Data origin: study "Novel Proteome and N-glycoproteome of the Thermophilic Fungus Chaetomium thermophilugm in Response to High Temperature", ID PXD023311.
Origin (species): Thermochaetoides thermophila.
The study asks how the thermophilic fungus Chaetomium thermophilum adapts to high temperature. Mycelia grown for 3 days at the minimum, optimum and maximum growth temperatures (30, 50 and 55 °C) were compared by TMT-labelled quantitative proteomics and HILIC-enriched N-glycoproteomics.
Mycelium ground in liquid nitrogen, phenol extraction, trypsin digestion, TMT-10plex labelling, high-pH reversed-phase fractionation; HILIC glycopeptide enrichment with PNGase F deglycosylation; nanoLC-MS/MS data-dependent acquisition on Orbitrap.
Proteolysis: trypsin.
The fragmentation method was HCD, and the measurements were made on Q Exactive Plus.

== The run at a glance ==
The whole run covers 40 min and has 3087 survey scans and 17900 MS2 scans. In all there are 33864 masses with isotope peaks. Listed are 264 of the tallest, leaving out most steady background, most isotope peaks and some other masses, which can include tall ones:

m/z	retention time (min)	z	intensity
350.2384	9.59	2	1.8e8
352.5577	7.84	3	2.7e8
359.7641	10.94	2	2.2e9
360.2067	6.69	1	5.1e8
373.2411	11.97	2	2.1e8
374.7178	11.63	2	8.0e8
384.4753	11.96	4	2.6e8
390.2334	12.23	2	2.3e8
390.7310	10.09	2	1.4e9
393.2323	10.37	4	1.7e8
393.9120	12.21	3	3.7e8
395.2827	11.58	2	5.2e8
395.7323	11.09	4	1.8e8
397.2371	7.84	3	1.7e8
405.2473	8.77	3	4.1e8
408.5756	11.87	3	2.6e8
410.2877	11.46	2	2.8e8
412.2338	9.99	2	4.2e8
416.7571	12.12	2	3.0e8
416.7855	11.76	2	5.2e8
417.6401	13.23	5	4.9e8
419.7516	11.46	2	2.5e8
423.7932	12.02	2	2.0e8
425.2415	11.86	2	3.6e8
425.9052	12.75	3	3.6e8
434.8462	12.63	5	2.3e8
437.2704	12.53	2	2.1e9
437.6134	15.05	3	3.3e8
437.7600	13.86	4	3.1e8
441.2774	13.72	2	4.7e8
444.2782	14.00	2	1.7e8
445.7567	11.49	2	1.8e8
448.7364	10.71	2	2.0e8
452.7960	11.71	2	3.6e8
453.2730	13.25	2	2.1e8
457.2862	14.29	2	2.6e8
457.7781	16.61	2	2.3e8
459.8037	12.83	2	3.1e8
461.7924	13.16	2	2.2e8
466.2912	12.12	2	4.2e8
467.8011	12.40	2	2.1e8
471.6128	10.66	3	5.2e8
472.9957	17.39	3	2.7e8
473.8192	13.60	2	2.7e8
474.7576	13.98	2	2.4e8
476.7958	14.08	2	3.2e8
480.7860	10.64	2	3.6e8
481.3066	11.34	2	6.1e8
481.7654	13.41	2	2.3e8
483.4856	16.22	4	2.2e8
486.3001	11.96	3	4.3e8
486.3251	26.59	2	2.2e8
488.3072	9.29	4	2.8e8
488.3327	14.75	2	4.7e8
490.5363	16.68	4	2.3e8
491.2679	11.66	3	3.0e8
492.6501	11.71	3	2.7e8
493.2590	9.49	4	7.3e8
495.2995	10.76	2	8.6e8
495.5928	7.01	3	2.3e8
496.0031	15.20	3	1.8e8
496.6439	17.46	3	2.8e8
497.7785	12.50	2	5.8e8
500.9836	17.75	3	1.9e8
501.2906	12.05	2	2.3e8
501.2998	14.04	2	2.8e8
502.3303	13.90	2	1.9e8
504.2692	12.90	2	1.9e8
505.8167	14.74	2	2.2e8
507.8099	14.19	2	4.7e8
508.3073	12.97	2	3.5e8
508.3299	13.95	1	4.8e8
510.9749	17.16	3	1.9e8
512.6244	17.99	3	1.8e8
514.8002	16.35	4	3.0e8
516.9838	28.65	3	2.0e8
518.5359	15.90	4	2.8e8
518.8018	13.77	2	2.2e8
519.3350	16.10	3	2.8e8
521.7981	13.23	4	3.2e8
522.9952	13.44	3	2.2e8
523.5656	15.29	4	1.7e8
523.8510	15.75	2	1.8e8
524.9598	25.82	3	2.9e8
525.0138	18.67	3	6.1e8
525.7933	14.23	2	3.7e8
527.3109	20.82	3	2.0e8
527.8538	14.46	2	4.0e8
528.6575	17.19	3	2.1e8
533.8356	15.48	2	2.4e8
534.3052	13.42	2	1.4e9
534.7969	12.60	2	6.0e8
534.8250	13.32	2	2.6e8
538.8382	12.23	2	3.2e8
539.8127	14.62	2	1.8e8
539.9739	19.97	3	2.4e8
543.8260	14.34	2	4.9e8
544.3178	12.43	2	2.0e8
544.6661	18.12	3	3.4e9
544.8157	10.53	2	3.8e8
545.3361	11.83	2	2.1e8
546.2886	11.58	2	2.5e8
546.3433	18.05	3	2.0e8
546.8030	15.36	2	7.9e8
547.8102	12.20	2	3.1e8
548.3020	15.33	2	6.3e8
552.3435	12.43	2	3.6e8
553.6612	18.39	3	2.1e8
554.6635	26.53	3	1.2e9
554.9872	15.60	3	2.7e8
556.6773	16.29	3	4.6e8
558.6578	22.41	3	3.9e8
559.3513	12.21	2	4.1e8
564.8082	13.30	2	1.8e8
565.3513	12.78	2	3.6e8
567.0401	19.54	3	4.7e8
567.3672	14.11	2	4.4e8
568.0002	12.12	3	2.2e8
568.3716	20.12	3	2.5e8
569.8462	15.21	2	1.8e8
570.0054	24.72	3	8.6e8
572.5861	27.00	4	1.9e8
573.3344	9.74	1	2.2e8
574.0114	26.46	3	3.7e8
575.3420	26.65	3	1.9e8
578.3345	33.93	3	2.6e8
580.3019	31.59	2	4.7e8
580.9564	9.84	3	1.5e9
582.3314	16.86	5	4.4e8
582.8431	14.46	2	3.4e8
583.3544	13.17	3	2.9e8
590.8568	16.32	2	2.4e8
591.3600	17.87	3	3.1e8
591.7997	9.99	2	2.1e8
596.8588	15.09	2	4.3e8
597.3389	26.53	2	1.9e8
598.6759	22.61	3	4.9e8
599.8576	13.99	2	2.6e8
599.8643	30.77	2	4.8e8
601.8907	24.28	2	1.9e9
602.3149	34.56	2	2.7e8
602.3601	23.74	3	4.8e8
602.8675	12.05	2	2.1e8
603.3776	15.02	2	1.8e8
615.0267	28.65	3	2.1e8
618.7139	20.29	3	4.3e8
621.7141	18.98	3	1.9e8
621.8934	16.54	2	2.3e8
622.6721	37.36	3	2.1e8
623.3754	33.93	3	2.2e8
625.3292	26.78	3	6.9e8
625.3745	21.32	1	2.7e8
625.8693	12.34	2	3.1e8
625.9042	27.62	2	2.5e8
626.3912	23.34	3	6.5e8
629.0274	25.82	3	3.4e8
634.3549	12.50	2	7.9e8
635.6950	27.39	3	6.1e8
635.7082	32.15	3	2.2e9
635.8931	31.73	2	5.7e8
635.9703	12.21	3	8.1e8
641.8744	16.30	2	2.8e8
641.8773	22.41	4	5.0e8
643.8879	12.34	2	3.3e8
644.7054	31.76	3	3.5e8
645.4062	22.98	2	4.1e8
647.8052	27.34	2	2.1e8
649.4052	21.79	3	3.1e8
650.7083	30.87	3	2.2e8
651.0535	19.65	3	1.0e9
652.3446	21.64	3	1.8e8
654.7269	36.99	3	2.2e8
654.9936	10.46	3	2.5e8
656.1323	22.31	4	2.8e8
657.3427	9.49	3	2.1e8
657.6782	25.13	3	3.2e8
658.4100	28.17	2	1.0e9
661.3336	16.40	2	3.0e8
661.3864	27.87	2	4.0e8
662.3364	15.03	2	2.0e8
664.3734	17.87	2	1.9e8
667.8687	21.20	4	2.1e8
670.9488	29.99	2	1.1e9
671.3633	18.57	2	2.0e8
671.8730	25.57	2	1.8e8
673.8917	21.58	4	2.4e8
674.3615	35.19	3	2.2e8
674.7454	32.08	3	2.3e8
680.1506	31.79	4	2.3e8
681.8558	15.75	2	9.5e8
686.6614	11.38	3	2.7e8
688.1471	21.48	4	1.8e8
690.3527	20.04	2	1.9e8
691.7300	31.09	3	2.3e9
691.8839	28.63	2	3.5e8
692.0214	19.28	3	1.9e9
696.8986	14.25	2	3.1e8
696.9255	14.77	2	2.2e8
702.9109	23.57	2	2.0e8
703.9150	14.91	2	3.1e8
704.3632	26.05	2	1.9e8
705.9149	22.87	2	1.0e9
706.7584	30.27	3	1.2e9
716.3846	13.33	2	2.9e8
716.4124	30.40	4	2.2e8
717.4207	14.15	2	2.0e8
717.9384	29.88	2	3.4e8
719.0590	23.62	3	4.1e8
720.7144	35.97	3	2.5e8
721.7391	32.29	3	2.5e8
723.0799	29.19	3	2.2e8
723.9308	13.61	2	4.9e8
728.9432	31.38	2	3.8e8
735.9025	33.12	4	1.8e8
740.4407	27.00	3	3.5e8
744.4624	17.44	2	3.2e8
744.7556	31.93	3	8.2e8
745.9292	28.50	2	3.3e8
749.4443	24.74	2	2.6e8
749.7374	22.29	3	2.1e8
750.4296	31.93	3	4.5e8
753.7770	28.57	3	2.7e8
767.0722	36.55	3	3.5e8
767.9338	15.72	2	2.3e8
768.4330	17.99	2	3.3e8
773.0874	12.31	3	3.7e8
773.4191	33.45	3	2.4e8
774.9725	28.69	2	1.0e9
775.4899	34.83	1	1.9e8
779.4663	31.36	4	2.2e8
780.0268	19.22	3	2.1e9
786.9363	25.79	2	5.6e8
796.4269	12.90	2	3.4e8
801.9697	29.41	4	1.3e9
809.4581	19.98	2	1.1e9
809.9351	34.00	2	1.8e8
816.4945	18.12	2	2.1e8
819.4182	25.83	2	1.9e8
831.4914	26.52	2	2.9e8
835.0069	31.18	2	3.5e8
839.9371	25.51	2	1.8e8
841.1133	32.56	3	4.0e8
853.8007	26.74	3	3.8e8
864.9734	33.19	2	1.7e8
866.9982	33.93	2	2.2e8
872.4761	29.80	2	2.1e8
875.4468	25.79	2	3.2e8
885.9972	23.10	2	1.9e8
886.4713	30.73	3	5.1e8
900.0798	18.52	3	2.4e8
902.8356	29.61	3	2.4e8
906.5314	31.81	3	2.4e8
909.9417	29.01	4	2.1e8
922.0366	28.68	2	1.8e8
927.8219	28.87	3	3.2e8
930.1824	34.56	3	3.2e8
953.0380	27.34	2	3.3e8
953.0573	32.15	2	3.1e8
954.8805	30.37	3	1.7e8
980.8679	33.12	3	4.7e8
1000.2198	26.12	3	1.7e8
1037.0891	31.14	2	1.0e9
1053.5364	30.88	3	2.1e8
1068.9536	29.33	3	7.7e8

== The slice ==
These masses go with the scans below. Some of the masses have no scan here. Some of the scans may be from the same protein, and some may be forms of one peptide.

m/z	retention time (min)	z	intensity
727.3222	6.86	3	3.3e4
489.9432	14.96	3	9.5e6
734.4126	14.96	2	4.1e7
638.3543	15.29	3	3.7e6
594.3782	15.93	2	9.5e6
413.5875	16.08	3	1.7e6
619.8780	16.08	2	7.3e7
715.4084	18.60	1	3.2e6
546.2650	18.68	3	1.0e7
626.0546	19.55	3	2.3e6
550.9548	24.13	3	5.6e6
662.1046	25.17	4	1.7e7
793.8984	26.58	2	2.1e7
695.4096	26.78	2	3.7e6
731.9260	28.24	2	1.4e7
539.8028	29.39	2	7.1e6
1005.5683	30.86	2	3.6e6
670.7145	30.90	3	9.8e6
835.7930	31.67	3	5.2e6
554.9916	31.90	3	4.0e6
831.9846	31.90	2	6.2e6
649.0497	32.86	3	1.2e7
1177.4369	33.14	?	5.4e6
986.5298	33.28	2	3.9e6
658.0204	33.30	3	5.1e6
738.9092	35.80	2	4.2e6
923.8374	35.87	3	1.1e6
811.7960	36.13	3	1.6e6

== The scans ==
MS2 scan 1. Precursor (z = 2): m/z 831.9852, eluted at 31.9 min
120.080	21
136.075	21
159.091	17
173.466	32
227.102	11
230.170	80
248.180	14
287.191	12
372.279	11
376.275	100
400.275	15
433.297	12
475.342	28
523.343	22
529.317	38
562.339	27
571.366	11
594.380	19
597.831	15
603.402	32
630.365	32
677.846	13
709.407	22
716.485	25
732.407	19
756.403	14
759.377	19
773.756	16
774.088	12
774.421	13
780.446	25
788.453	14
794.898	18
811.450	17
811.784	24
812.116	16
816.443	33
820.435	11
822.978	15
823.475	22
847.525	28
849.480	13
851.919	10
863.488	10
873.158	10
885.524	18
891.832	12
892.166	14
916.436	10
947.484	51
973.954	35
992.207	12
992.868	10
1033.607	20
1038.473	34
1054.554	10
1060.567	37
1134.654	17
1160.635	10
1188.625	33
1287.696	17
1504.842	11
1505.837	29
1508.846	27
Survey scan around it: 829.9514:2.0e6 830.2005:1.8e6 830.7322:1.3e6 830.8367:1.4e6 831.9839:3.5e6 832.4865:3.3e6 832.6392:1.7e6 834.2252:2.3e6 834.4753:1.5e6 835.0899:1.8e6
Plausible peptides:
1) (tmt)-GLETWMIQVK(tmt) - 0.99
Protein: Nucleoporin NUP152 (NUP152, G0SDP9, Chaetomium thermophilum)
Labelled peaks: 159.091 = W immonium, 230.170 = tag ion, 287.191 = b1, 372.279 = a2, 376.275 = y1, 400.275 = b2, 475.342 = y2, 529.317 = b3, 603.402 = y3, 630.365 = b4, 716.485 = y4, 788.453 = a5, 816.443 = b5, 822.978 = parent-H2O(2+), 823.475 = parent-NH3(2+), 847.525 = y5, 947.484 = b6, 1033.607 = y6, 1060.567 = b7, 1134.654 = y7, 1160.635 = a8, 1188.625 = b8, 1287.696 = b9

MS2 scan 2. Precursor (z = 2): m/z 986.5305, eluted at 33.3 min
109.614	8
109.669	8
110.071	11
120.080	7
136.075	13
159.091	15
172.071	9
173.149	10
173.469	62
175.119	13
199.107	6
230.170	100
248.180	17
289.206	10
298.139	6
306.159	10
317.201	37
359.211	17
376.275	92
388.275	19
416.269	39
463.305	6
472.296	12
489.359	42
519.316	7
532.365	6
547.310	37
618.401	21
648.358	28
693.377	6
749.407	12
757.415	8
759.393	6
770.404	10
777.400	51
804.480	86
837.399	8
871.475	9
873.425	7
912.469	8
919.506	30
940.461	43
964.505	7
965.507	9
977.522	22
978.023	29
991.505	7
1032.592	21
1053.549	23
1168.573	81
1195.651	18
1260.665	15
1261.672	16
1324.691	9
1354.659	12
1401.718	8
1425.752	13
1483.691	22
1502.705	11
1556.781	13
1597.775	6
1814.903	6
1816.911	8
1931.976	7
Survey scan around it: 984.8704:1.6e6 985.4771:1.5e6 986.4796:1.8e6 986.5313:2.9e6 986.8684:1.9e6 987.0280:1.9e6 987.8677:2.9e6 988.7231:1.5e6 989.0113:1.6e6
Plausible peptides:
1) (tmt)-SVMTEYLDWEIK(tmt) - 0.99
Protein: U4/U6 snRNA-associated-splicing factor PRP24 (CTHT_0047040, G0S9S9, Chaetomium thermophilum)
Labelled peaks: 136.075 = Y immonium, 159.091 = W immonium, 230.170 = tag ion, 289.206 = a1, 317.201 = b1, 376.275 = y1, 388.275 = a2, 416.269 = b2, 489.359 = y2, 519.316 = a3, 547.310 = b3, 618.401 = y3, 648.358 = b4, 749.407 = a5, 759.393 = b5-H2O, 777.400 = b5, 804.480 = y4, 912.469 = a6, 919.506 = y5, 940.461 = b6, 977.522 = parent-H2O(2+), 978.023 = parent-H2O(2+)+i, 1032.592 = y6, 1053.549 = b7, 1168.573 = b8, 1195.651 = y7, 1324.691 = y8, 1354.659 = b9, 1425.752 = y9, 1483.691 = b10, 1556.781 = y10

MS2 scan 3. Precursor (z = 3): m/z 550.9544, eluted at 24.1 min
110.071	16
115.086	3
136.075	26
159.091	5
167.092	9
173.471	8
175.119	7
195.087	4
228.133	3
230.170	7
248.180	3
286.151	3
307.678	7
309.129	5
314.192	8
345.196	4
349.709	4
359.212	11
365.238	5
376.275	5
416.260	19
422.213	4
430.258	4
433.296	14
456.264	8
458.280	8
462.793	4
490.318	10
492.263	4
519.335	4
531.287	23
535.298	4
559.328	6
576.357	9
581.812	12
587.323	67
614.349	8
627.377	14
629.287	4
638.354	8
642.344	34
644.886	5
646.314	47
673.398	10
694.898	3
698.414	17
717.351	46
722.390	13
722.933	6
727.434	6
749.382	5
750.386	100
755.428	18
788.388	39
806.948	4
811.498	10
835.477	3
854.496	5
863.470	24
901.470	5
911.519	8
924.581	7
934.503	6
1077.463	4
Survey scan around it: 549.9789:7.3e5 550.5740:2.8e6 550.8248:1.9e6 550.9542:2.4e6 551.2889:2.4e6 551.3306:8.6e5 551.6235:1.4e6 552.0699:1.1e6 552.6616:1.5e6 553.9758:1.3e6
Plausible peptides:
1) (tmt)-DLEYLAAN(deam)DLQR - 0.99
Protein: Coatomer subunit alpha (CTHT_0049000, G0SB59, Chaetomium thermophilum)
Labelled peaks: 136.075 = Y immonium, 175.119 = y1, 230.170 = tag ion, 286.151 = y2-NH3, 345.196 = b1, 416.260 = y3, 458.280 = b2, 531.287 = y4, 559.328 = a3, 587.323 = b3, 629.287 = y5-NH3, 646.314 = y5, 717.351 = y6, 722.390 = a4, 750.386 = b4, 788.388 = y7, 835.477 = a5, 863.470 = b5, 901.470 = y8, 934.503 = b6

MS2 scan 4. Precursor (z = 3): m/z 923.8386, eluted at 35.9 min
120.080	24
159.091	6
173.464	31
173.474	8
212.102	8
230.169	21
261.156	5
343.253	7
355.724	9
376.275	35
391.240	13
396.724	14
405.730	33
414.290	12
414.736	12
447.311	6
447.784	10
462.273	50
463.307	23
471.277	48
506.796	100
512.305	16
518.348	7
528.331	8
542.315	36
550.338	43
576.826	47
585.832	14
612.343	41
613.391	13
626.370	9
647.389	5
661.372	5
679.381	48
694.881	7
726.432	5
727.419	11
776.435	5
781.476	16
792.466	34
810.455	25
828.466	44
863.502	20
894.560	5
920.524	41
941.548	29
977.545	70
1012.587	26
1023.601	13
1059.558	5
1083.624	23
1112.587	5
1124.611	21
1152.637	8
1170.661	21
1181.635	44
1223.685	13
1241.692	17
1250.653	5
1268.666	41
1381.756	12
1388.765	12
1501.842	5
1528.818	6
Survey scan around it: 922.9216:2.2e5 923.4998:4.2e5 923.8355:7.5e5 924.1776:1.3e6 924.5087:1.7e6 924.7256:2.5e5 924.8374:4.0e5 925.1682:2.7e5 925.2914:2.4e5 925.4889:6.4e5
Plausible peptides:
1) (tmt)-LAPDTTLAASAFLSGFGGALESSK(tmt) - 0.99
Protein: E3 ubiquitin-protein ligase listerin (CTHT_0037220, G0S7W4, Chaetomium thermophilum)
Labelled peaks: 120.080 = F immonium, 230.169 = tag ion, 343.253 = b1, 376.275 = y1, 414.290 = b2, 463.307 = y2, 550.338 = y3, 626.370 = b4, 661.372 = y4-H2O, 679.381 = y4, 727.419 = b5, 792.466 = y5, 810.455 = b6-H2O, 828.466 = b6, 863.502 = y6, 920.524 = y7, 941.548 = b7, 977.545 = y8, 1012.587 = b8, 1083.624 = b9, 1124.611 = y9, 1152.637 = b10-H2O, 1170.661 = b10, 1181.635 = y10, 1223.685 = b11-H2O, 1241.692 = b11, 1250.653 = y11-H2O, 1268.666 = y11, 1381.756 = y12, 1388.765 = b12, 1501.842 = b13, 1528.818 = y13

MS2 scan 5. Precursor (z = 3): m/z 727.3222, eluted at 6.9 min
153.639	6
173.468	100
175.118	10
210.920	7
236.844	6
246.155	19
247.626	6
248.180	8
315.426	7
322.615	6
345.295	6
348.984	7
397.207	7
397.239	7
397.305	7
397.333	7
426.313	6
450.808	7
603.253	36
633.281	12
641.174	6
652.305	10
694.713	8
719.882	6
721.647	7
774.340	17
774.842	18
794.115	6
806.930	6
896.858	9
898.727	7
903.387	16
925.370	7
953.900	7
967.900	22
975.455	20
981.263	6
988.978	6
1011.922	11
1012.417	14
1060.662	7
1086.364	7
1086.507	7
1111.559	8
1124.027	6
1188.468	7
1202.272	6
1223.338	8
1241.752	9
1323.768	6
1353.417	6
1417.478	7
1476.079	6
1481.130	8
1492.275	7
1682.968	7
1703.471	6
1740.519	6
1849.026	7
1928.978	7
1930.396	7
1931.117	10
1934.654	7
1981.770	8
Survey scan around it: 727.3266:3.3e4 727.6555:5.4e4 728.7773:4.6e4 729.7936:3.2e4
Plausible peptides:
1) (tmt)-TGGTANEDGRDEDEEEAR - 0.90
Protein: Pre-mRNA-splicing factor CWC24 (CTHT_0011920, G0S108, Chaetomium thermophilum)
Labelled peaks: 175.118 = y1, 246.155 = y2, 603.253 = y10(2+), 633.281 = y5, 652.305 = b11(2+), 721.647 = parent-NH3(3+), 774.340 = b13(2+), 774.842 = b13(2+)+i, 896.858 = y16(2+), 903.387 = b15(2+), 925.370 = y17(2+), 967.900 = b16(2+), 975.455 = b8, 1188.468 = y10-NH3

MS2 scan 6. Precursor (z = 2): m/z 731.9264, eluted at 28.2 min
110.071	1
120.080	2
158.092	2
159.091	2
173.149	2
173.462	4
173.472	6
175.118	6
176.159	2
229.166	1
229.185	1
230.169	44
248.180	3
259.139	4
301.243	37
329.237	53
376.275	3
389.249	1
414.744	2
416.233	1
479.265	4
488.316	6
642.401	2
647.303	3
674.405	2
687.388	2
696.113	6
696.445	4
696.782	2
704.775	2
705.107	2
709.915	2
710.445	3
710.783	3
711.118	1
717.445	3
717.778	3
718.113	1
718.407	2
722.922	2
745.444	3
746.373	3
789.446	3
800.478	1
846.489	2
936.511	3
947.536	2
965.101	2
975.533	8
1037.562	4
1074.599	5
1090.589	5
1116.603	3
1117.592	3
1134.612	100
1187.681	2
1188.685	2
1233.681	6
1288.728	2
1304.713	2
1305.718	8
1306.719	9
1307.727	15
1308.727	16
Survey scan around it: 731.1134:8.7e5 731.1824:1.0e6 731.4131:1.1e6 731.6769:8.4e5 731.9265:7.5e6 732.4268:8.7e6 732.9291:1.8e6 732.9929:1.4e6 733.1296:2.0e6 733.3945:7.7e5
Plausible peptides:
1) (tmt)-VPTFATEVLTR - 0.99
Protein: U4/U6 snRNA-associated-splicing factor PRP24 (CTHT_0047040, G0S9S9, Chaetomium thermophilum)
Labelled peaks: 120.080 = F immonium, 158.092 = y1-NH3, 175.118 = y1, 230.169 = tag ion, 259.139 = y2-NH3, 301.243 = a1, 329.237 = b1, 389.249 = y3, 488.316 = y4, 647.303 = int. PTFATE, 674.405 = b4, 717.445 = a5, 718.407 = y6, 722.922 = parent-H2O(2+), 745.444 = b5, 789.446 = y7, 846.489 = b6, 936.511 = y8, 947.536 = a7, 975.533 = b7, 1037.562 = y9, 1074.599 = b8, 1116.603 = y10-H2O, 1117.592 = y10-NH3, 1134.612 = y10, 1187.681 = b9, 1188.685 = b9+i, 1288.728 = b10

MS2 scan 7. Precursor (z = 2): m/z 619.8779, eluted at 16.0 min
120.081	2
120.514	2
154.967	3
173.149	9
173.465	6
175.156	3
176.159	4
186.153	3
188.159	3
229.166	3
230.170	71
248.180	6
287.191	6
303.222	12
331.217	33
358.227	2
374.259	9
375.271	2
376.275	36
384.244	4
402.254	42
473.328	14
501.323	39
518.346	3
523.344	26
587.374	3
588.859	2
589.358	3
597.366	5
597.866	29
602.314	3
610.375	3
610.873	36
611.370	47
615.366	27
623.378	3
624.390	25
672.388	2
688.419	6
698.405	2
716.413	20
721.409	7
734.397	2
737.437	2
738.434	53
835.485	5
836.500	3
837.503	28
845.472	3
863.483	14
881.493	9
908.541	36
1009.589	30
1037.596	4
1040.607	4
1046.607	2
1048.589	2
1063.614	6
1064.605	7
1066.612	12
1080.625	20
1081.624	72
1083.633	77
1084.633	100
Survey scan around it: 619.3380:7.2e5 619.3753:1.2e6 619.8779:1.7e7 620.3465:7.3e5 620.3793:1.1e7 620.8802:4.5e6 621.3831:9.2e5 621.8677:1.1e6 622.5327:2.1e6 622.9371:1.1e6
Plausible peptides:
1) (tmt)-TAVNTFK(tmt) - 0.99
Protein: Coatomer subunit alpha (CTHT_0049000, G0SB59, Chaetomium thermophilum)
Labelled peaks: 120.081 = F immonium, 230.170 = tag ion, 303.222 = a1, 331.217 = b1, 374.259 = a2, 376.275 = y1, 384.244 = b2-H2O, 402.254 = b2, 473.328 = a3, 501.323 = b3, 523.344 = y2, 587.374 = a4, 610.873 = parent-H2O(2+), 611.370 = parent-NH3(2+), 615.366 = b4, 624.390 = y3, 688.419 = a5, 698.405 = b5-H2O, 716.413 = b5, 721.409 = y4-NH3, 738.434 = y4, 835.485 = a6, 837.503 = y5, 845.472 = b6-H2O, 863.483 = b6, 908.541 = y6

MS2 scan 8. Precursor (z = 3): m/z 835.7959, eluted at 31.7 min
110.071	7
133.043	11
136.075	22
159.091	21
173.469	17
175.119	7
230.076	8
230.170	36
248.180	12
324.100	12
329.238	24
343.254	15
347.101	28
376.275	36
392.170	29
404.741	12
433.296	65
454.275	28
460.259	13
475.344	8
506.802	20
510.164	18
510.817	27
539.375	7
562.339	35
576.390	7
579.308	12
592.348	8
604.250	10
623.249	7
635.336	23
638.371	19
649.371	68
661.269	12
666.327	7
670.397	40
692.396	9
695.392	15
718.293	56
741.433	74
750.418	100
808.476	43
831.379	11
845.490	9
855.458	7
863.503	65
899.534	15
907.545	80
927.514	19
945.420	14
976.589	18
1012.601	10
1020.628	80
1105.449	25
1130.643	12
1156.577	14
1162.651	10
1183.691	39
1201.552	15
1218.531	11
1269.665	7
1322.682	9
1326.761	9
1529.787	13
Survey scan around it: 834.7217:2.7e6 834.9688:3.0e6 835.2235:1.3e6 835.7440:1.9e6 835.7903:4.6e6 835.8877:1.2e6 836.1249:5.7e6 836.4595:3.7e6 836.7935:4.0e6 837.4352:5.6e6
Plausible peptides:
1) (tmt)-VPPN(deam)GLVIYC(cam)GEILTSEGK(tmt) - 0.95
Protein: Eukaryotic peptide chain release factor subunit 1-like protein (CTHT_0023060, G0S4P5, Chaetomium thermophilum)
Labelled peaks: 133.043 = C(cam) immonium, 136.075 = Y immonium, 230.170 = tag ion, 324.100 = int. YC(cam), 329.238 = b1, 347.101 = int. C(cam)GE, 376.275 = y1, 433.296 = y2, 510.164 = int. YC(cam)GE, 562.339 = y3, 638.371 = b4, 649.371 = y4, 695.392 = b5, 750.418 = y5, 808.476 = b6, 845.490 = y6-H2O, 863.503 = y6, 907.545 = b7, 976.589 = y7, 1020.628 = b8, 1162.651 = y9, 1183.691 = b9, 1322.682 = y10, 1529.787 = b12

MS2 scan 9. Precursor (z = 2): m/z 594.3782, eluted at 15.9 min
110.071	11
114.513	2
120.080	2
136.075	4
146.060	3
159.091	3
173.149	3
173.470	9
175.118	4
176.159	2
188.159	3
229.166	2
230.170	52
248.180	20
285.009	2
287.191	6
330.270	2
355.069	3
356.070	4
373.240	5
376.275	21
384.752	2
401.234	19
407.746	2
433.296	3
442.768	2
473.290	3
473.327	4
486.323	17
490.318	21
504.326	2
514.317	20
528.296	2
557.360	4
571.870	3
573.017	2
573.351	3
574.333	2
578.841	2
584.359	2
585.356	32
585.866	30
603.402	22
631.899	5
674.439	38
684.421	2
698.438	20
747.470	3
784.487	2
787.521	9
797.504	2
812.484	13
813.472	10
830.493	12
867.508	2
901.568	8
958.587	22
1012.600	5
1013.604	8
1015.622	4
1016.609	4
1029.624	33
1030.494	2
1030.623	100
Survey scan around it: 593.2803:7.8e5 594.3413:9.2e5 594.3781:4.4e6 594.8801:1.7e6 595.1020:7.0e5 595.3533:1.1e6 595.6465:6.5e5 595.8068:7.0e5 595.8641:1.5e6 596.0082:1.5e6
Plausible peptides:
1) (tmt)-GNIALNK(tmt) - 0.99
Protein: Nucleoporin NUP152 (NUP152, G0SDP9, Chaetomium thermophilum)
Labelled peaks: 230.170 = tag ion, 287.191 = b1, 373.240 = a2, 376.275 = y1, 401.234 = b2, 473.290 = y2-NH3, 486.323 = a3, 490.318 = y2, 514.317 = b3, 557.360 = a4, 585.356 = b4, 585.866 = parent-NH3(2+), 603.402 = y3, 674.439 = y4, 698.438 = b5, 784.487 = a6, 787.521 = y5, 812.484 = b6, 901.568 = y6

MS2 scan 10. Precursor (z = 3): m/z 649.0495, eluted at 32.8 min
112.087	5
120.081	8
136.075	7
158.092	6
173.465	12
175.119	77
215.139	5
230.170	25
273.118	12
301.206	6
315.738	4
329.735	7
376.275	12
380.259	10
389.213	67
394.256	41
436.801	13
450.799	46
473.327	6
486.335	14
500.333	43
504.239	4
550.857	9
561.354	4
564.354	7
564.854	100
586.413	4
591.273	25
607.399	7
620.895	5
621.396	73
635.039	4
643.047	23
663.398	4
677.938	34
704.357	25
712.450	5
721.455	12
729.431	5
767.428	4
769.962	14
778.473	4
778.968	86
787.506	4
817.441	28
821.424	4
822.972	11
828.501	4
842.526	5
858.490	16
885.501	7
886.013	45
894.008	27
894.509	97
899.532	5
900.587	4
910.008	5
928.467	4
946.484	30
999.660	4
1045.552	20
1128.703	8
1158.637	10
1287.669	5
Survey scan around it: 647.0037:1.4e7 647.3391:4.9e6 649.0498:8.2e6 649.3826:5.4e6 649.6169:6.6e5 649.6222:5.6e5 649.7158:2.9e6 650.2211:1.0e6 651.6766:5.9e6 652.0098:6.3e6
Plausible peptides:
1) (tmt)-AK(tmt)ELVELLSDVDR - 0.99
Protein: ENTH domain-containing protein (CTHT_0055380, G0SBZ9, Chaetomium thermophilum)
Labelled peaks: 112.087 = R-NH3 immonium, 158.092 = y1-NH3, 175.119 = y1, 230.170 = tag ion, 273.118 = y2-NH3, 301.206 = b1, 329.735 = b2(2+), 389.213 = y3, 394.256 = b3(2+), 450.799 = b4(2+), 500.333 = b5(2+), 504.239 = y4, 564.854 = b6(2+), 591.273 = y5, 621.396 = b7(2+), 643.047 = parent-H2O(3+), 677.938 = b8(2+), 704.357 = y6, 712.450 = b9-H2O(2+), 721.455 = b9(2+), 769.962 = b10-H2O(2+), 778.968 = b10(2+), 787.506 = b3, 817.441 = y7, 822.972 = y12(2+), 828.501 = b11(2+), 886.013 = b12(2+), 900.587 = b4, 928.467 = y8-H2O, 946.484 = y8, 999.660 = b5, 1045.552 = y9, 1128.703 = b6, 1158.637 = y10, 1287.669 = y11

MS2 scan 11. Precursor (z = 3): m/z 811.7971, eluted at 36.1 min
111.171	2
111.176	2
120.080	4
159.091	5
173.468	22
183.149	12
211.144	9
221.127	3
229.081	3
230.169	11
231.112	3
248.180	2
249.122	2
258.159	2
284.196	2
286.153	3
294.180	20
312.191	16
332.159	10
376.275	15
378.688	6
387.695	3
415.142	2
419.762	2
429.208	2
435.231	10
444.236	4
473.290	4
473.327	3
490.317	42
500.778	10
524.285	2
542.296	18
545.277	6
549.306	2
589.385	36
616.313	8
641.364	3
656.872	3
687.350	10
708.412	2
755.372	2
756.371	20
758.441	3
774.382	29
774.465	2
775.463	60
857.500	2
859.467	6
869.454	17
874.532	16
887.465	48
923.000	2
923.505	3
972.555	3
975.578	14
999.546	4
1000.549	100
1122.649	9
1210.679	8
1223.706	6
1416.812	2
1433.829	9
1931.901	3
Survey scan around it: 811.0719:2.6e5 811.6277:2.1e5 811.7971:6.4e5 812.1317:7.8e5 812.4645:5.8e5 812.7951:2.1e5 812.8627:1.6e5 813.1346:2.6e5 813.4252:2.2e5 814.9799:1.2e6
Plausible peptides:
1) (tmt)-AEDAASLLPITFTVWVNK(tmt) - 0.99
Protein: Coatomer subunit delta (CTHT_0026330, G0S6I4, Chaetomium thermophilum)
Labelled peaks: 120.080 = F immonium, 159.091 = W immonium, 183.149 = int. LP-CO, 211.144 = int. LP, 221.127 = int. TF-CO, 230.169 = tag ion, 231.112 = int. TF-H2O, 249.122 = int. TF, 258.159 = int. VW-CO, 286.153 = int. VW, 294.180 = int. PIT-H2O, 312.191 = int. PIT, 376.275 = y1, 473.290 = y2-NH3, 490.317 = y2, 545.277 = b3, 589.385 = y3, 616.313 = b4, 687.350 = b5, 708.412 = y10-H2O(2+), 756.371 = b6-H2O, 758.441 = y4-NH3, 774.382 = b6, 775.463 = y4, 857.500 = y5-NH3, 859.467 = a7, 869.454 = b7-H2O, 874.532 = y5, 887.465 = b7, 972.555 = a8, 975.578 = y6, 1000.549 = b8, 1122.649 = y7, 1210.679 = b10, 1223.706 = y8, 1416.812 = y10-NH3, 1433.829 = y10

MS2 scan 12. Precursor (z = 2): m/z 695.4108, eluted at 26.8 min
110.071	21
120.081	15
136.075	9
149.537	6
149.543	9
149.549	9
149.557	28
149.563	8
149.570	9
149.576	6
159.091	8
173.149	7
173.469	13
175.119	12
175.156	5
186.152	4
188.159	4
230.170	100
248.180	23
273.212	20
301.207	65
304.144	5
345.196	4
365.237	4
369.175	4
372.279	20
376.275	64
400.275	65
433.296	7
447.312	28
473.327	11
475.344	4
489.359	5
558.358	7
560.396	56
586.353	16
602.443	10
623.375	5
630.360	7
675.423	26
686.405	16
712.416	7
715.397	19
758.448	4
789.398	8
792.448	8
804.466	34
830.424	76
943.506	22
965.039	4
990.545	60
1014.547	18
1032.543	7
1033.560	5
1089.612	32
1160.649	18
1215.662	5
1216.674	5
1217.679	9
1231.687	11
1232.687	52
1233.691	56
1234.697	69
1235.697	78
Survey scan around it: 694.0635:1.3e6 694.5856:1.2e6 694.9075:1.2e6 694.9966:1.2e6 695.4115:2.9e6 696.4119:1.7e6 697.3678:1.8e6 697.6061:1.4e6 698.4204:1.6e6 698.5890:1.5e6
Plausible peptides:
1) (tmt)-AVWEDLAK(tmt) - 0.99
Protein: U4/U6 snRNA-associated-splicing factor PRP24 (CTHT_0047040, G0S9S9, Chaetomium thermophilum)
Labelled peaks: 159.091 = W immonium, 230.170 = tag ion, 273.212 = a1, 301.207 = b1, 372.279 = a2, 376.275 = y1, 400.275 = b2, 447.312 = y2, 558.358 = a3, 560.396 = y3, 586.353 = b3, 675.423 = y4, 686.405 = parent-H2O(2+), 715.397 = b4, 804.466 = y5, 830.424 = b5, 943.506 = b6, 990.545 = y6, 1014.547 = b7, 1089.612 = y7

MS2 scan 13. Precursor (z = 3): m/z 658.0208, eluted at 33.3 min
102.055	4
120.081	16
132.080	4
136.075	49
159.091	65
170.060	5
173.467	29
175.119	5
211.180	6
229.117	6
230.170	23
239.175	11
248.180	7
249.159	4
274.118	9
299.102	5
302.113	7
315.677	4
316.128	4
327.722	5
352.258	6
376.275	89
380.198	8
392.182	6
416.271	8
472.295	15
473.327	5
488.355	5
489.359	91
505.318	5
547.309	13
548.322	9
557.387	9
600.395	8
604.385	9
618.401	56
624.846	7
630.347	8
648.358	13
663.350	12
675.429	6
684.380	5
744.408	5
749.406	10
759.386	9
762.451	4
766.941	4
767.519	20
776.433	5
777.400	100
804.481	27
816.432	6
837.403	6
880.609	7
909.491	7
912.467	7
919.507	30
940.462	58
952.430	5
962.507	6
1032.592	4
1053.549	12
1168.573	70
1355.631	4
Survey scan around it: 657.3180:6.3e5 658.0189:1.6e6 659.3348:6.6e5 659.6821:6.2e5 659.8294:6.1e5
Same neutral mass as scan 2, at another charge and at about the same time. Shared peaks include that scan's b7, b8, y1, y2, y3, y4, y5 and y6.
Plausible peptides:
1) (tmt)-SVMTEYLDWEIK(tmt) - 0.99
Protein: U4/U6 snRNA-associated-splicing factor PRP24 (CTHT_0047040, G0S9S9, Chaetomium thermophilum)
Labelled peaks: 102.055 = E immonium, 136.075 = Y immonium, 159.091 = W immonium, 229.117 = int. LD, 230.170 = tag ion, 274.118 = int. DW-CO, 302.113 = int. DW, 316.128 = int. WE, 376.275 = y1, 392.182 = int. YLD, 416.271 = b2, 489.359 = y2, 547.309 = b3, 600.395 = y3-H2O, 618.401 = y3, 630.347 = b4-H2O, 648.358 = b4, 749.406 = a5, 759.386 = b5-H2O, 777.400 = b5, 804.481 = y4, 912.467 = a6, 919.507 = y5, 940.462 = b6, 1032.592 = y6, 1053.549 = b7, 1168.573 = b8

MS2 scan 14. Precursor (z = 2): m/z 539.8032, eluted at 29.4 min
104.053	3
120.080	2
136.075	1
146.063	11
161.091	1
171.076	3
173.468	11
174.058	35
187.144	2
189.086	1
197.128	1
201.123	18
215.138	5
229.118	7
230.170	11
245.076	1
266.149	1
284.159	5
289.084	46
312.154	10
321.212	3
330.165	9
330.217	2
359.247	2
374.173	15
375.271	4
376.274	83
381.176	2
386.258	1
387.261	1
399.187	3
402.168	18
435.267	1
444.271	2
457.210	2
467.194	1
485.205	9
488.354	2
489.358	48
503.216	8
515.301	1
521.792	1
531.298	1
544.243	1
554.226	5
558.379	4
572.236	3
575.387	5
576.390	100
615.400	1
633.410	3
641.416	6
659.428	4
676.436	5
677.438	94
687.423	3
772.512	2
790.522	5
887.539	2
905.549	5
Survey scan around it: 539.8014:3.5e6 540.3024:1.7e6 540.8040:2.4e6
Plausible peptides:
1) (ac)-MDLTSLK(tmt) - 0.99
Protein: ENTH domain-containing protein (CTHT_0055380, G0SBZ9, Chaetomium thermophilum)
Labelled peaks: 104.053 = M immonium, 146.063 = a1, 161.091 = int. TS-CO, 171.076 = int. TS-H2O, 174.058 = b1, 187.144 = int. LT-CO, 189.086 = int. TS, 197.128 = int. LT-H2O, 201.123 = int. SL, 215.138 = int. LT, 229.118 = int. DL, 230.170 = tag ion, 289.084 = b2, 312.154 = int. DLT-H2O, 330.165 = int. DLT, 330.217 = y4-H2O(2+), 359.247 = y1-NH3, 374.173 = a3, 376.274 = y1, 402.168 = b3, 444.271 = y6-H2O(2+), 485.205 = b4-H2O, 489.358 = y2, 503.216 = b4, 558.379 = y3-H2O, 572.236 = b5-H2O, 576.390 = y3, 659.428 = y4-H2O, 677.438 = y4, 772.512 = y5-H2O, 790.522 = y5, 887.539 = y6-H2O, 905.549 = y6

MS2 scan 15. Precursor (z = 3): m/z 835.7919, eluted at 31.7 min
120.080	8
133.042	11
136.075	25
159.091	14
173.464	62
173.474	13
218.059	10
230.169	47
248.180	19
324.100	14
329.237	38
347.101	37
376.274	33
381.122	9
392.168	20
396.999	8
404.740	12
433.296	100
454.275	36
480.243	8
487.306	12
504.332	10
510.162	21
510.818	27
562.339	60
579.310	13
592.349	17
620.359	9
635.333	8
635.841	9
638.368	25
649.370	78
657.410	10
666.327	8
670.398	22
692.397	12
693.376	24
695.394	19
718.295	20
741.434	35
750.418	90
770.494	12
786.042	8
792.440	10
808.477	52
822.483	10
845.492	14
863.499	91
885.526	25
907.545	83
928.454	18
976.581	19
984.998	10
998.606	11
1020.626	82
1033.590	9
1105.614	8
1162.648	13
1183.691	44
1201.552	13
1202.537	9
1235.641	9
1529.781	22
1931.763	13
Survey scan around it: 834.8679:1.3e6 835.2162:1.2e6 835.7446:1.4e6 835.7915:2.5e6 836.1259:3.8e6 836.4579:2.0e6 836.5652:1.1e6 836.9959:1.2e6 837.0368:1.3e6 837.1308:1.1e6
Same precursor as scan 8 and at about the same time. Shared peaks include scan 8's y1, y2, y3, y4, y5, y6, y7 and y9.
Plausible peptides:
1) (tmt)-VPPN(deam)GLVIYC(cam)GEILTSEGK(tmt) - 0.95
Protein: Eukaryotic peptide chain release factor subunit 1-like protein (CTHT_0023060, G0S4P5, Chaetomium thermophilum)
Labelled peaks: 133.042 = C(cam) immonium, 136.075 = Y immonium, 218.059 = int. C(cam)G, 230.169 = tag ion, 324.100 = int. YC(cam), 329.237 = b1, 347.101 = int. C(cam)GE, 376.274 = y1, 381.122 = int. YC(cam)G, 433.296 = y2, 480.243 = int. PPN(deam)GL, 510.162 = int. YC(cam)GE, 562.339 = y3, 579.310 = int. PPN(deam)GLV, 620.359 = b4-H2O, 638.368 = b4, 649.370 = y4, 695.394 = b5, 750.418 = y5, 808.477 = b6, 845.492 = y6-H2O, 863.499 = y6, 907.545 = b7, 976.581 = y7, 1020.626 = b8, 1105.614 = y8, 1162.648 = y9, 1183.691 = b9, 1529.781 = b12

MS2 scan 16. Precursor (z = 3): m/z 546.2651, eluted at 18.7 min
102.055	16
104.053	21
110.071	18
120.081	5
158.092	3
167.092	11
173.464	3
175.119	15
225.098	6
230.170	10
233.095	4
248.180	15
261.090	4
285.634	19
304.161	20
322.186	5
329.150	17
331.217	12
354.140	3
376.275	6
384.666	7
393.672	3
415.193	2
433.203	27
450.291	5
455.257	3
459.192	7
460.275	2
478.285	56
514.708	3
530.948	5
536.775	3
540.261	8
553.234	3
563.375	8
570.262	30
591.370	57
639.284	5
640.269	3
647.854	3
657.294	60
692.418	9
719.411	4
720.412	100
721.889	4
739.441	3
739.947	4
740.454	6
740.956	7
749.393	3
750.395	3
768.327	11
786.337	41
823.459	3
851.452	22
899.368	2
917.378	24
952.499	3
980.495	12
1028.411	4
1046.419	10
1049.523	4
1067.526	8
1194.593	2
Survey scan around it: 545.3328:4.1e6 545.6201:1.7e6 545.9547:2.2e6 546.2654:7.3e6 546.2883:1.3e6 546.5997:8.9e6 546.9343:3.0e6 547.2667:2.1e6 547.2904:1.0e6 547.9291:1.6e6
Plausible peptides:
1) (tmt)-TFLEMESHEER - 0.99
Protein: Coatomer subunit delta (CTHT_0026330, G0S6I4, Chaetomium thermophilum)
Labelled peaks: 102.055 = E immonium, 104.053 = M immonium, 110.071 = H immonium, 120.081 = F immonium, 158.092 = y1-NH3, 175.119 = y1, 225.098 = int. SH, 230.170 = tag ion, 233.095 = int. EM-CO, 261.090 = int. EM, 285.634 = y4(2+), 304.161 = y2, 329.150 = y5(2+), 331.217 = b1, 354.140 = int. ESH, 384.666 = y6-H2O(2+), 393.672 = y6(2+), 415.193 = y3-H2O, 433.203 = y3, 450.291 = a2, 459.192 = y7(2+), 460.275 = b2-H2O, 478.285 = b2, 514.708 = y8-H2O(2+), 540.261 = parent-H2O(3+), 553.234 = y4-NH3, 563.375 = a3, 570.262 = y4, 591.370 = b3, 639.284 = y5-H2O, 640.269 = y5-NH3, 657.294 = y5, 692.418 = a4, 720.412 = b4, 768.327 = y6-H2O, 786.337 = y6, 823.459 = a5, 851.452 = b5, 899.368 = y7-H2O, 917.378 = y7, 952.499 = a6, 980.495 = b6, 1028.411 = y8-H2O, 1046.419 = y8, 1049.523 = b7-H2O, 1067.526 = b7

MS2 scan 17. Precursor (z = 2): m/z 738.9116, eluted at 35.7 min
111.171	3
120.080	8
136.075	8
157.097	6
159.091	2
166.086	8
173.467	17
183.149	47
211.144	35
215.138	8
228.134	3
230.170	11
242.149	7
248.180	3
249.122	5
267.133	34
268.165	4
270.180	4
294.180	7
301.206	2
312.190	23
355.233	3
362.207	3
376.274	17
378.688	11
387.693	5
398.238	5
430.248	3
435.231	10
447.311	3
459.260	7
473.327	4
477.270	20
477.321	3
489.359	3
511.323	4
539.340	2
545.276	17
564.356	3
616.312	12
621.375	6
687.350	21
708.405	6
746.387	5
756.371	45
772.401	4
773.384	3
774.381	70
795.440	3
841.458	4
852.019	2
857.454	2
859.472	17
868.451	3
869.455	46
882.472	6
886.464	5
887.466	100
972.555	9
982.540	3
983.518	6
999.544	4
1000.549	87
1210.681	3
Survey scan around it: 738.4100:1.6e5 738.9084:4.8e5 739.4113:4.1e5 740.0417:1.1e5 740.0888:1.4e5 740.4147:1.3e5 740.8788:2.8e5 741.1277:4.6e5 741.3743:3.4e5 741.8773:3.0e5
Relative to scan 11, the neutral mass is about 956.56 Da lighter. Shared peaks include scan 11's b3, b4, b5, b6, b7, b8 and b10. Shifted by that mass: that scan's y7 to 166.086 (y1 here), y10 to 477.270 (y4 here).
Plausible peptides:
1) (tmt)-AEDAASLLPITF - 0.99
Protein: Coatomer subunit delta (CTHT_0026330, G0S6I4, Chaetomium thermophilum)
Labelled peaks: 120.080 = F immonium, 166.086 = y1, 183.149 = int. LP-CO, 211.144 = int. LP, 215.138 = int. IT, 230.170 = tag ion, 249.122 = y2-H2O, 267.133 = y2, 294.180 = int. PIT-H2O, 301.206 = b1, 312.190 = int. PIT, 362.207 = y3-H2O, 430.248 = b2, 459.260 = y4-H2O, 477.270 = y4, 545.276 = b3, 616.312 = b4, 687.350 = b5, 746.387 = a6, 756.371 = b6-H2O, 774.381 = b6, 859.472 = a7, 869.455 = b7-H2O, 887.466 = b7, 972.555 = a8, 982.540 = b8-H2O, 1000.549 = b8, 1210.681 = b10

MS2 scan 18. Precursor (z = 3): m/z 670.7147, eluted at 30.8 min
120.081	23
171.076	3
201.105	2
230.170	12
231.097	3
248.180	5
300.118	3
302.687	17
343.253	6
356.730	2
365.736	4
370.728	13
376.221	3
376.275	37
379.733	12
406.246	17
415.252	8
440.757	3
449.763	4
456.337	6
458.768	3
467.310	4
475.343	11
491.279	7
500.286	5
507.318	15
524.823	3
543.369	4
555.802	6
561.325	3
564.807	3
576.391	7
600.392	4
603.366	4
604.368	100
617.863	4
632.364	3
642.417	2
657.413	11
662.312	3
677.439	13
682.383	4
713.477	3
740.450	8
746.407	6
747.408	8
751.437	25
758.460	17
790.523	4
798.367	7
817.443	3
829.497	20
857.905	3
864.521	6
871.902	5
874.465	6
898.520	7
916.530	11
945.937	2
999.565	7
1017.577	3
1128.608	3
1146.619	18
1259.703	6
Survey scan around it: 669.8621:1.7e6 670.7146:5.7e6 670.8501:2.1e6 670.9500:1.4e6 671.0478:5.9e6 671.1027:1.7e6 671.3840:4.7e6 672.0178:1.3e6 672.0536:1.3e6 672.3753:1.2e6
Plausible peptides:
1) (tmt)-ILSNTASTELFPMK(tmt) - 0.99
Protein: Nucleoporin NUP152 (NUP152, G0SDP9, Chaetomium thermophilum)
Labelled peaks: 120.081 = F immonium, 230.170 = tag ion, 231.097 = int. TE, 302.687 = y3(2+), 343.253 = b1, 376.221 = y4(2+), 376.275 = y1, 456.337 = b2, 507.318 = y2, 543.369 = b3, 604.368 = y3, 657.413 = b4, 740.450 = b5-H2O, 751.437 = y4, 758.460 = b5, 829.497 = b6, 864.521 = y5, 898.520 = b7-H2O, 916.530 = b7, 999.565 = b8-H2O, 1017.577 = b8, 1128.608 = b9-H2O, 1146.619 = b9, 1259.703 = b10

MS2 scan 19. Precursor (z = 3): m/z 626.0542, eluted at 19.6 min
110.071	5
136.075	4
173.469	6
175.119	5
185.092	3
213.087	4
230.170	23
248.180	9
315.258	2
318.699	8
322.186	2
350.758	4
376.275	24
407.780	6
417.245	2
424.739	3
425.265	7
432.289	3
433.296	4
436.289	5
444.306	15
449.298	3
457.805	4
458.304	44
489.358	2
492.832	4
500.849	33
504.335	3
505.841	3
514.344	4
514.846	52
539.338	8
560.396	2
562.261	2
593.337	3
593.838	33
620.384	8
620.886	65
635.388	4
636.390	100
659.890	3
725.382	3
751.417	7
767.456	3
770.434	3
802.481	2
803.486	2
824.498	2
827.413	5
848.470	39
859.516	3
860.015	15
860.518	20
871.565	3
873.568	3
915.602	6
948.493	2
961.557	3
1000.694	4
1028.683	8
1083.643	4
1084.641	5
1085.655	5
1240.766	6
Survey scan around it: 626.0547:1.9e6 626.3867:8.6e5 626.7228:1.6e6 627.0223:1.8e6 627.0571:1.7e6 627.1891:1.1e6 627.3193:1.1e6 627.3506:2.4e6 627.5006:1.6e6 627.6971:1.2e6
Plausible peptides:
1) (tmt)-IK(tmt)NTLPDPYK(tmt) - 0.99
Protein: Putative cap-binding protein (CTHT_0061970, G0SE05, Chaetomium thermophilum)
Labelled peaks: 136.075 = Y immonium, 185.092 = int. PD-CO, 213.087 = int. PD, 230.170 = tag ion, 315.258 = a1, 318.699 = y3(2+), 350.758 = b2(2+), 376.275 = y1, 407.780 = b3(2+), 424.739 = y5(2+), 449.298 = b4-H2O(2+), 458.304 = b4(2+), 505.841 = b5-H2O(2+), 514.846 = b5(2+), 539.338 = y2, 620.384 = parent-NH3(3+), 620.886 = b7(2+), 636.390 = y3, 751.417 = y4, 767.456 = y9(2+), 848.470 = y5, 915.602 = b4, 961.557 = y6, 1000.694 = a5, 1028.683 = b5, 1240.766 = b7

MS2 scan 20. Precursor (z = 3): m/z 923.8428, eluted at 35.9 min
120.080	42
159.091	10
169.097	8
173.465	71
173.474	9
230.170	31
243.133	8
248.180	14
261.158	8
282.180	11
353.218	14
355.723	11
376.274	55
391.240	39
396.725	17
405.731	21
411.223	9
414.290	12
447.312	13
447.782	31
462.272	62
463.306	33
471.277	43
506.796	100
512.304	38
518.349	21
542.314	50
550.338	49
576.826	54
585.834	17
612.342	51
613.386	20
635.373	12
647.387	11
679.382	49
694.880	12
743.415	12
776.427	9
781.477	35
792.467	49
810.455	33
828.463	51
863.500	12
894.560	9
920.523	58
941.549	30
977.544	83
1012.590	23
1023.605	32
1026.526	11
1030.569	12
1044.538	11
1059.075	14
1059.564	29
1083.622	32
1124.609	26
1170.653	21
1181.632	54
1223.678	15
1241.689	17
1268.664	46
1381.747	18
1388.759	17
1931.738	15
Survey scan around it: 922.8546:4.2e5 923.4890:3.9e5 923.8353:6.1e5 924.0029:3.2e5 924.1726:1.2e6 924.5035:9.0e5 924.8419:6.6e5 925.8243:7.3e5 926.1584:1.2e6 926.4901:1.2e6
Same precursor as scan 4 and at about the same time. The peaks in common include scan 4's y5, y6, y7, y8, y9, y10, y11 and y12.
Plausible peptides:
1) (tmt)-LAPDTTLAASAFLSGFGGALESSK(tmt) - 0.99
Protein: E3 ubiquitin-protein ligase listerin (CTHT_0037220, G0S7W4, Chaetomium thermophilum)
Labelled peaks: 120.080 = F immonium, 169.097 = int. AP, 230.170 = tag ion, 243.133 = int. LE, 261.158 = int. FL, 376.274 = y1, 414.290 = b2, 463.306 = y2, 550.338 = y3, 679.382 = y4, 792.467 = y5, 810.455 = b6-H2O, 828.463 = b6, 863.500 = y6, 920.523 = y7, 941.549 = b7, 977.544 = y8, 1012.590 = b8, 1083.622 = b9, 1124.609 = y9, 1170.653 = b10, 1181.632 = y10, 1223.678 = b11-H2O, 1241.689 = b11, 1268.664 = y11, 1381.747 = y12, 1388.759 = b12

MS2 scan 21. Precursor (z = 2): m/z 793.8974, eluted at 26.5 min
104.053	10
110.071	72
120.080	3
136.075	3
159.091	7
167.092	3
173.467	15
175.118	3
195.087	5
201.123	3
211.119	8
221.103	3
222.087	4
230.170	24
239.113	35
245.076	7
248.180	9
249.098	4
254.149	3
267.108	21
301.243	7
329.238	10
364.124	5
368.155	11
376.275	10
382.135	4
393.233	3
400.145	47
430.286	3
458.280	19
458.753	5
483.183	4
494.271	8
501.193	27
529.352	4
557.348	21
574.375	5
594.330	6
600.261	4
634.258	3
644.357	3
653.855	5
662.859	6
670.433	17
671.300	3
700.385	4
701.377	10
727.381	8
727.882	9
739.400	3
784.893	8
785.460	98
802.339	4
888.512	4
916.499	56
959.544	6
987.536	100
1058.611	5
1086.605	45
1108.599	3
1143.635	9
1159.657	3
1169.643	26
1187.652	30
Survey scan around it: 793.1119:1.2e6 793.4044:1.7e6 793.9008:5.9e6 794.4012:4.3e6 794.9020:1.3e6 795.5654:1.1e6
Plausible peptides:
1) (tmt)-VEVLDMAVTHED - 0.99
Protein: Ribosome maturation protein SDO1 (CTHT_0026450, G0S6J6, Chaetomium thermophilum)
Labelled peaks: 104.053 = M immonium, 110.071 = H immonium, 201.123 = int. VT, 211.119 = int. TH-CO, 221.103 = int. TH-H2O, 230.170 = tag ion, 239.113 = int. TH, 245.076 = y2-H2O, 249.098 = int. HE-H2O, 267.108 = int. HE, 301.243 = a1, 329.238 = b1, 368.155 = int. THE, 382.135 = y3-H2O, 400.145 = y3, 430.286 = a2, 458.280 = b2, 483.183 = y4-H2O, 501.193 = y4, 529.352 = a3, 557.348 = b3, 600.261 = y5, 653.855 = b10-H2O(2+), 662.859 = b10(2+), 670.433 = b4, 671.300 = y6, 727.381 = b11(2+), 727.882 = b11(2+)+i, 784.893 = parent-H2O(2+), 785.460 = b5, 802.339 = y7, 916.499 = b6, 959.544 = a7, 987.536 = b7, 1058.611 = a8, 1086.605 = b8, 1159.657 = a9, 1169.643 = b9-H2O, 1187.652 = b9

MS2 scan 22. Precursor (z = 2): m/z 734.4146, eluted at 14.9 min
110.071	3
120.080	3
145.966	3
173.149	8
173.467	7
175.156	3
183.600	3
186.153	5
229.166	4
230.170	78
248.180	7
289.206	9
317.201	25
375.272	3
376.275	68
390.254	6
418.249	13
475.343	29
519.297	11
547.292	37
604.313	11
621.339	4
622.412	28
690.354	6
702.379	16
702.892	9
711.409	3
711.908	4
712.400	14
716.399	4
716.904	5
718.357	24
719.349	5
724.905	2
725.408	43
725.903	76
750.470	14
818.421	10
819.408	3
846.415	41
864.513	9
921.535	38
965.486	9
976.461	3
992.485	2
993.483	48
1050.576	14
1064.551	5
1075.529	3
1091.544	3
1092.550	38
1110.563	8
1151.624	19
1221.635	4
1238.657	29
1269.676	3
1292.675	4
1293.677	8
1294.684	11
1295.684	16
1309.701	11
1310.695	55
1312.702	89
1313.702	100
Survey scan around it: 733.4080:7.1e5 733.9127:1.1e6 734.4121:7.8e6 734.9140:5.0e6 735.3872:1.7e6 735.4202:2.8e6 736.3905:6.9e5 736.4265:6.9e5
Plausible peptides:
1) (tmt)-STEGNQFVK(tmt) - 0.99
Protein: Eukaryotic peptide chain release factor subunit 1-like protein (CTHT_0023060, G0S4P5, Chaetomium thermophilum)
Labelled peaks: 120.080 = F immonium, 230.170 = tag ion, 289.206 = a1, 317.201 = b1, 376.275 = y1, 390.254 = a2, 418.249 = b2, 475.343 = y2, 519.297 = a3, 547.292 = b3, 604.313 = b4, 622.412 = y3, 718.357 = b5, 725.408 = parent-H2O(2+), 725.903 = parent-NH3(2+), 750.470 = y4, 818.421 = a6, 846.415 = b6, 864.513 = y5, 921.535 = y6, 965.486 = a7, 976.461 = b7-NH3, 993.483 = b7, 1050.576 = y7, 1064.551 = a8, 1075.529 = b8-NH3, 1092.550 = b8, 1151.624 = y8

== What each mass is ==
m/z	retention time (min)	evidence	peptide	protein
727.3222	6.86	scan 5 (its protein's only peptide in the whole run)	(tmt)-TGGTANEDGRDEDEEEAR	Pre-mRNA-splicing factor CWC24 (G0S108) (rests on one peptide)
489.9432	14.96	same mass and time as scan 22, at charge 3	(tmt)-STEGNQFVK(tmt)	Eukaryotic peptide chain release factor subunit 1-like protein (G0S4P5)
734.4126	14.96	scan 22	(tmt)-STEGNQFVK(tmt)	Eukaryotic peptide chain release factor subunit 1-like protein (G0S4P5)
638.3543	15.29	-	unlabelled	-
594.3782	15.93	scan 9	(tmt)-GNIALNK(tmt)	NUP152
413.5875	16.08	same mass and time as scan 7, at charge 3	(tmt)-TAVNTFK(tmt)	Coatomer subunit alpha (G0SB59)
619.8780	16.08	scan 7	(tmt)-TAVNTFK(tmt)	Coatomer subunit alpha (G0SB59)
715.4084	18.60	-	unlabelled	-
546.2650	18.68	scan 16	(tmt)-TFLEMESHEER	Coatomer subunit delta (G0S6I4)
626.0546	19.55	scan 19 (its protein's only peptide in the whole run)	(tmt)-IK(tmt)NTLPDPYK(tmt)	Putative cap-binding protein (G0SE05) (rests on one peptide)
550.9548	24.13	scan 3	(tmt)-DLEYLAAN(deam)DLQR	Coatomer subunit alpha (G0SB59)
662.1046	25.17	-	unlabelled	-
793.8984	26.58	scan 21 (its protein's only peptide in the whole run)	(tmt)-VEVLDMAVTHED	Ribosome maturation protein SDO1 (G0S6J6) (rests on one peptide)
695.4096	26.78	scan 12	(tmt)-AVWEDLAK(tmt)	U4/U6 snRNA-associated-splicing factor PRP24 (G0S9S9)
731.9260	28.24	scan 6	(tmt)-VPTFATEVLTR	U4/U6 snRNA-associated-splicing factor PRP24 (G0S9S9)
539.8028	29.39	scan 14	(ac)-MDLTSLK(tmt)	ENTH domain-containing protein (G0SBZ9)
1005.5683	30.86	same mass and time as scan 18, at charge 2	(tmt)-ILSNTASTELFPMK(tmt)	NUP152
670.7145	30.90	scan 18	(tmt)-ILSNTASTELFPMK(tmt)	NUP152
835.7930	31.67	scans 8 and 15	(tmt)-VPPN(deam)GLVIYC(cam)GEILTSEGK(tmt)	Eukaryotic peptide chain release factor subunit 1-like protein (G0S4P5)
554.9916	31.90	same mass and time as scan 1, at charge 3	(tmt)-GLETWMIQVK(tmt)	NUP152
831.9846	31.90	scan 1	(tmt)-GLETWMIQVK(tmt)	NUP152
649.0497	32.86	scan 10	(tmt)-AK(tmt)ELVELLSDVDR	ENTH domain-containing protein (G0SBZ9)
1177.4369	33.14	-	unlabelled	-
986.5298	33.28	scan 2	(tmt)-SVMTEYLDWEIK(tmt)	U4/U6 snRNA-associated-splicing factor PRP24 (G0S9S9)
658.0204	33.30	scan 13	(tmt)-SVMTEYLDWEIK(tmt)	U4/U6 snRNA-associated-splicing factor PRP24 (G0S9S9)
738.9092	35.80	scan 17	(tmt)-AEDAASLLPITF	Coatomer subunit delta (G0S6I4)
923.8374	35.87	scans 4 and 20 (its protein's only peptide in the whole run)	(tmt)-LAPDTTLAASAFLSGFGGALESSK(tmt)	E3 ubiquitin-protein ligase listerin (G0S7W4) (rests on one peptide)
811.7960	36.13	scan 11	(tmt)-AEDAASLLPITFTVWVNK(tmt)	Coatomer subunit delta (G0S6I4)

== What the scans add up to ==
- Scans 1, 9 and 18: 3 peptides of Nucleoporin NUP152 (NUP152, G0SDP9, Chaetomium thermophilum). These scans cover residues 210-223, 1362-1368 and 1397-1406 of its 1463 residues.
- Scans 2, 6, 12 and 13: 3 peptides of U4/U6 snRNA-associated-splicing factor PRP24 (CTHT_0047040, G0S9S9, Chaetomium thermophilum). These scans cover residues 209-220, 420-427 and 470-480 of its 1069 residues.
- Scans 3 and 7: 2 peptides of Coatomer subunit alpha (CTHT_0049000, G0SB59, Chaetomium thermophilum). These scans cover residues 287-293 and 988-999 of its 1212 residues.
- Scans 8, 15 and 22: 2 peptides of Eukaryotic peptide chain release factor subunit 1-like protein (CTHT_0023060, G0S4P5, Chaetomium thermophilum). These scans cover residues 89-107 and 396-404 of its 434 residues.
- Scans 10 and 14: 2 peptides of ENTH domain-containing protein (CTHT_0055380, G0SBZ9, Chaetomium thermophilum). These scans cover residues 1-7 and 143-155 of its 506 residues.
- Scans 11, 16 and 17: 3 peptides of Coatomer subunit delta (CTHT_0026330, G0S6I4, Chaetomium thermophilum). These scans cover residues 132-142 and 372-389 of its 513 residues.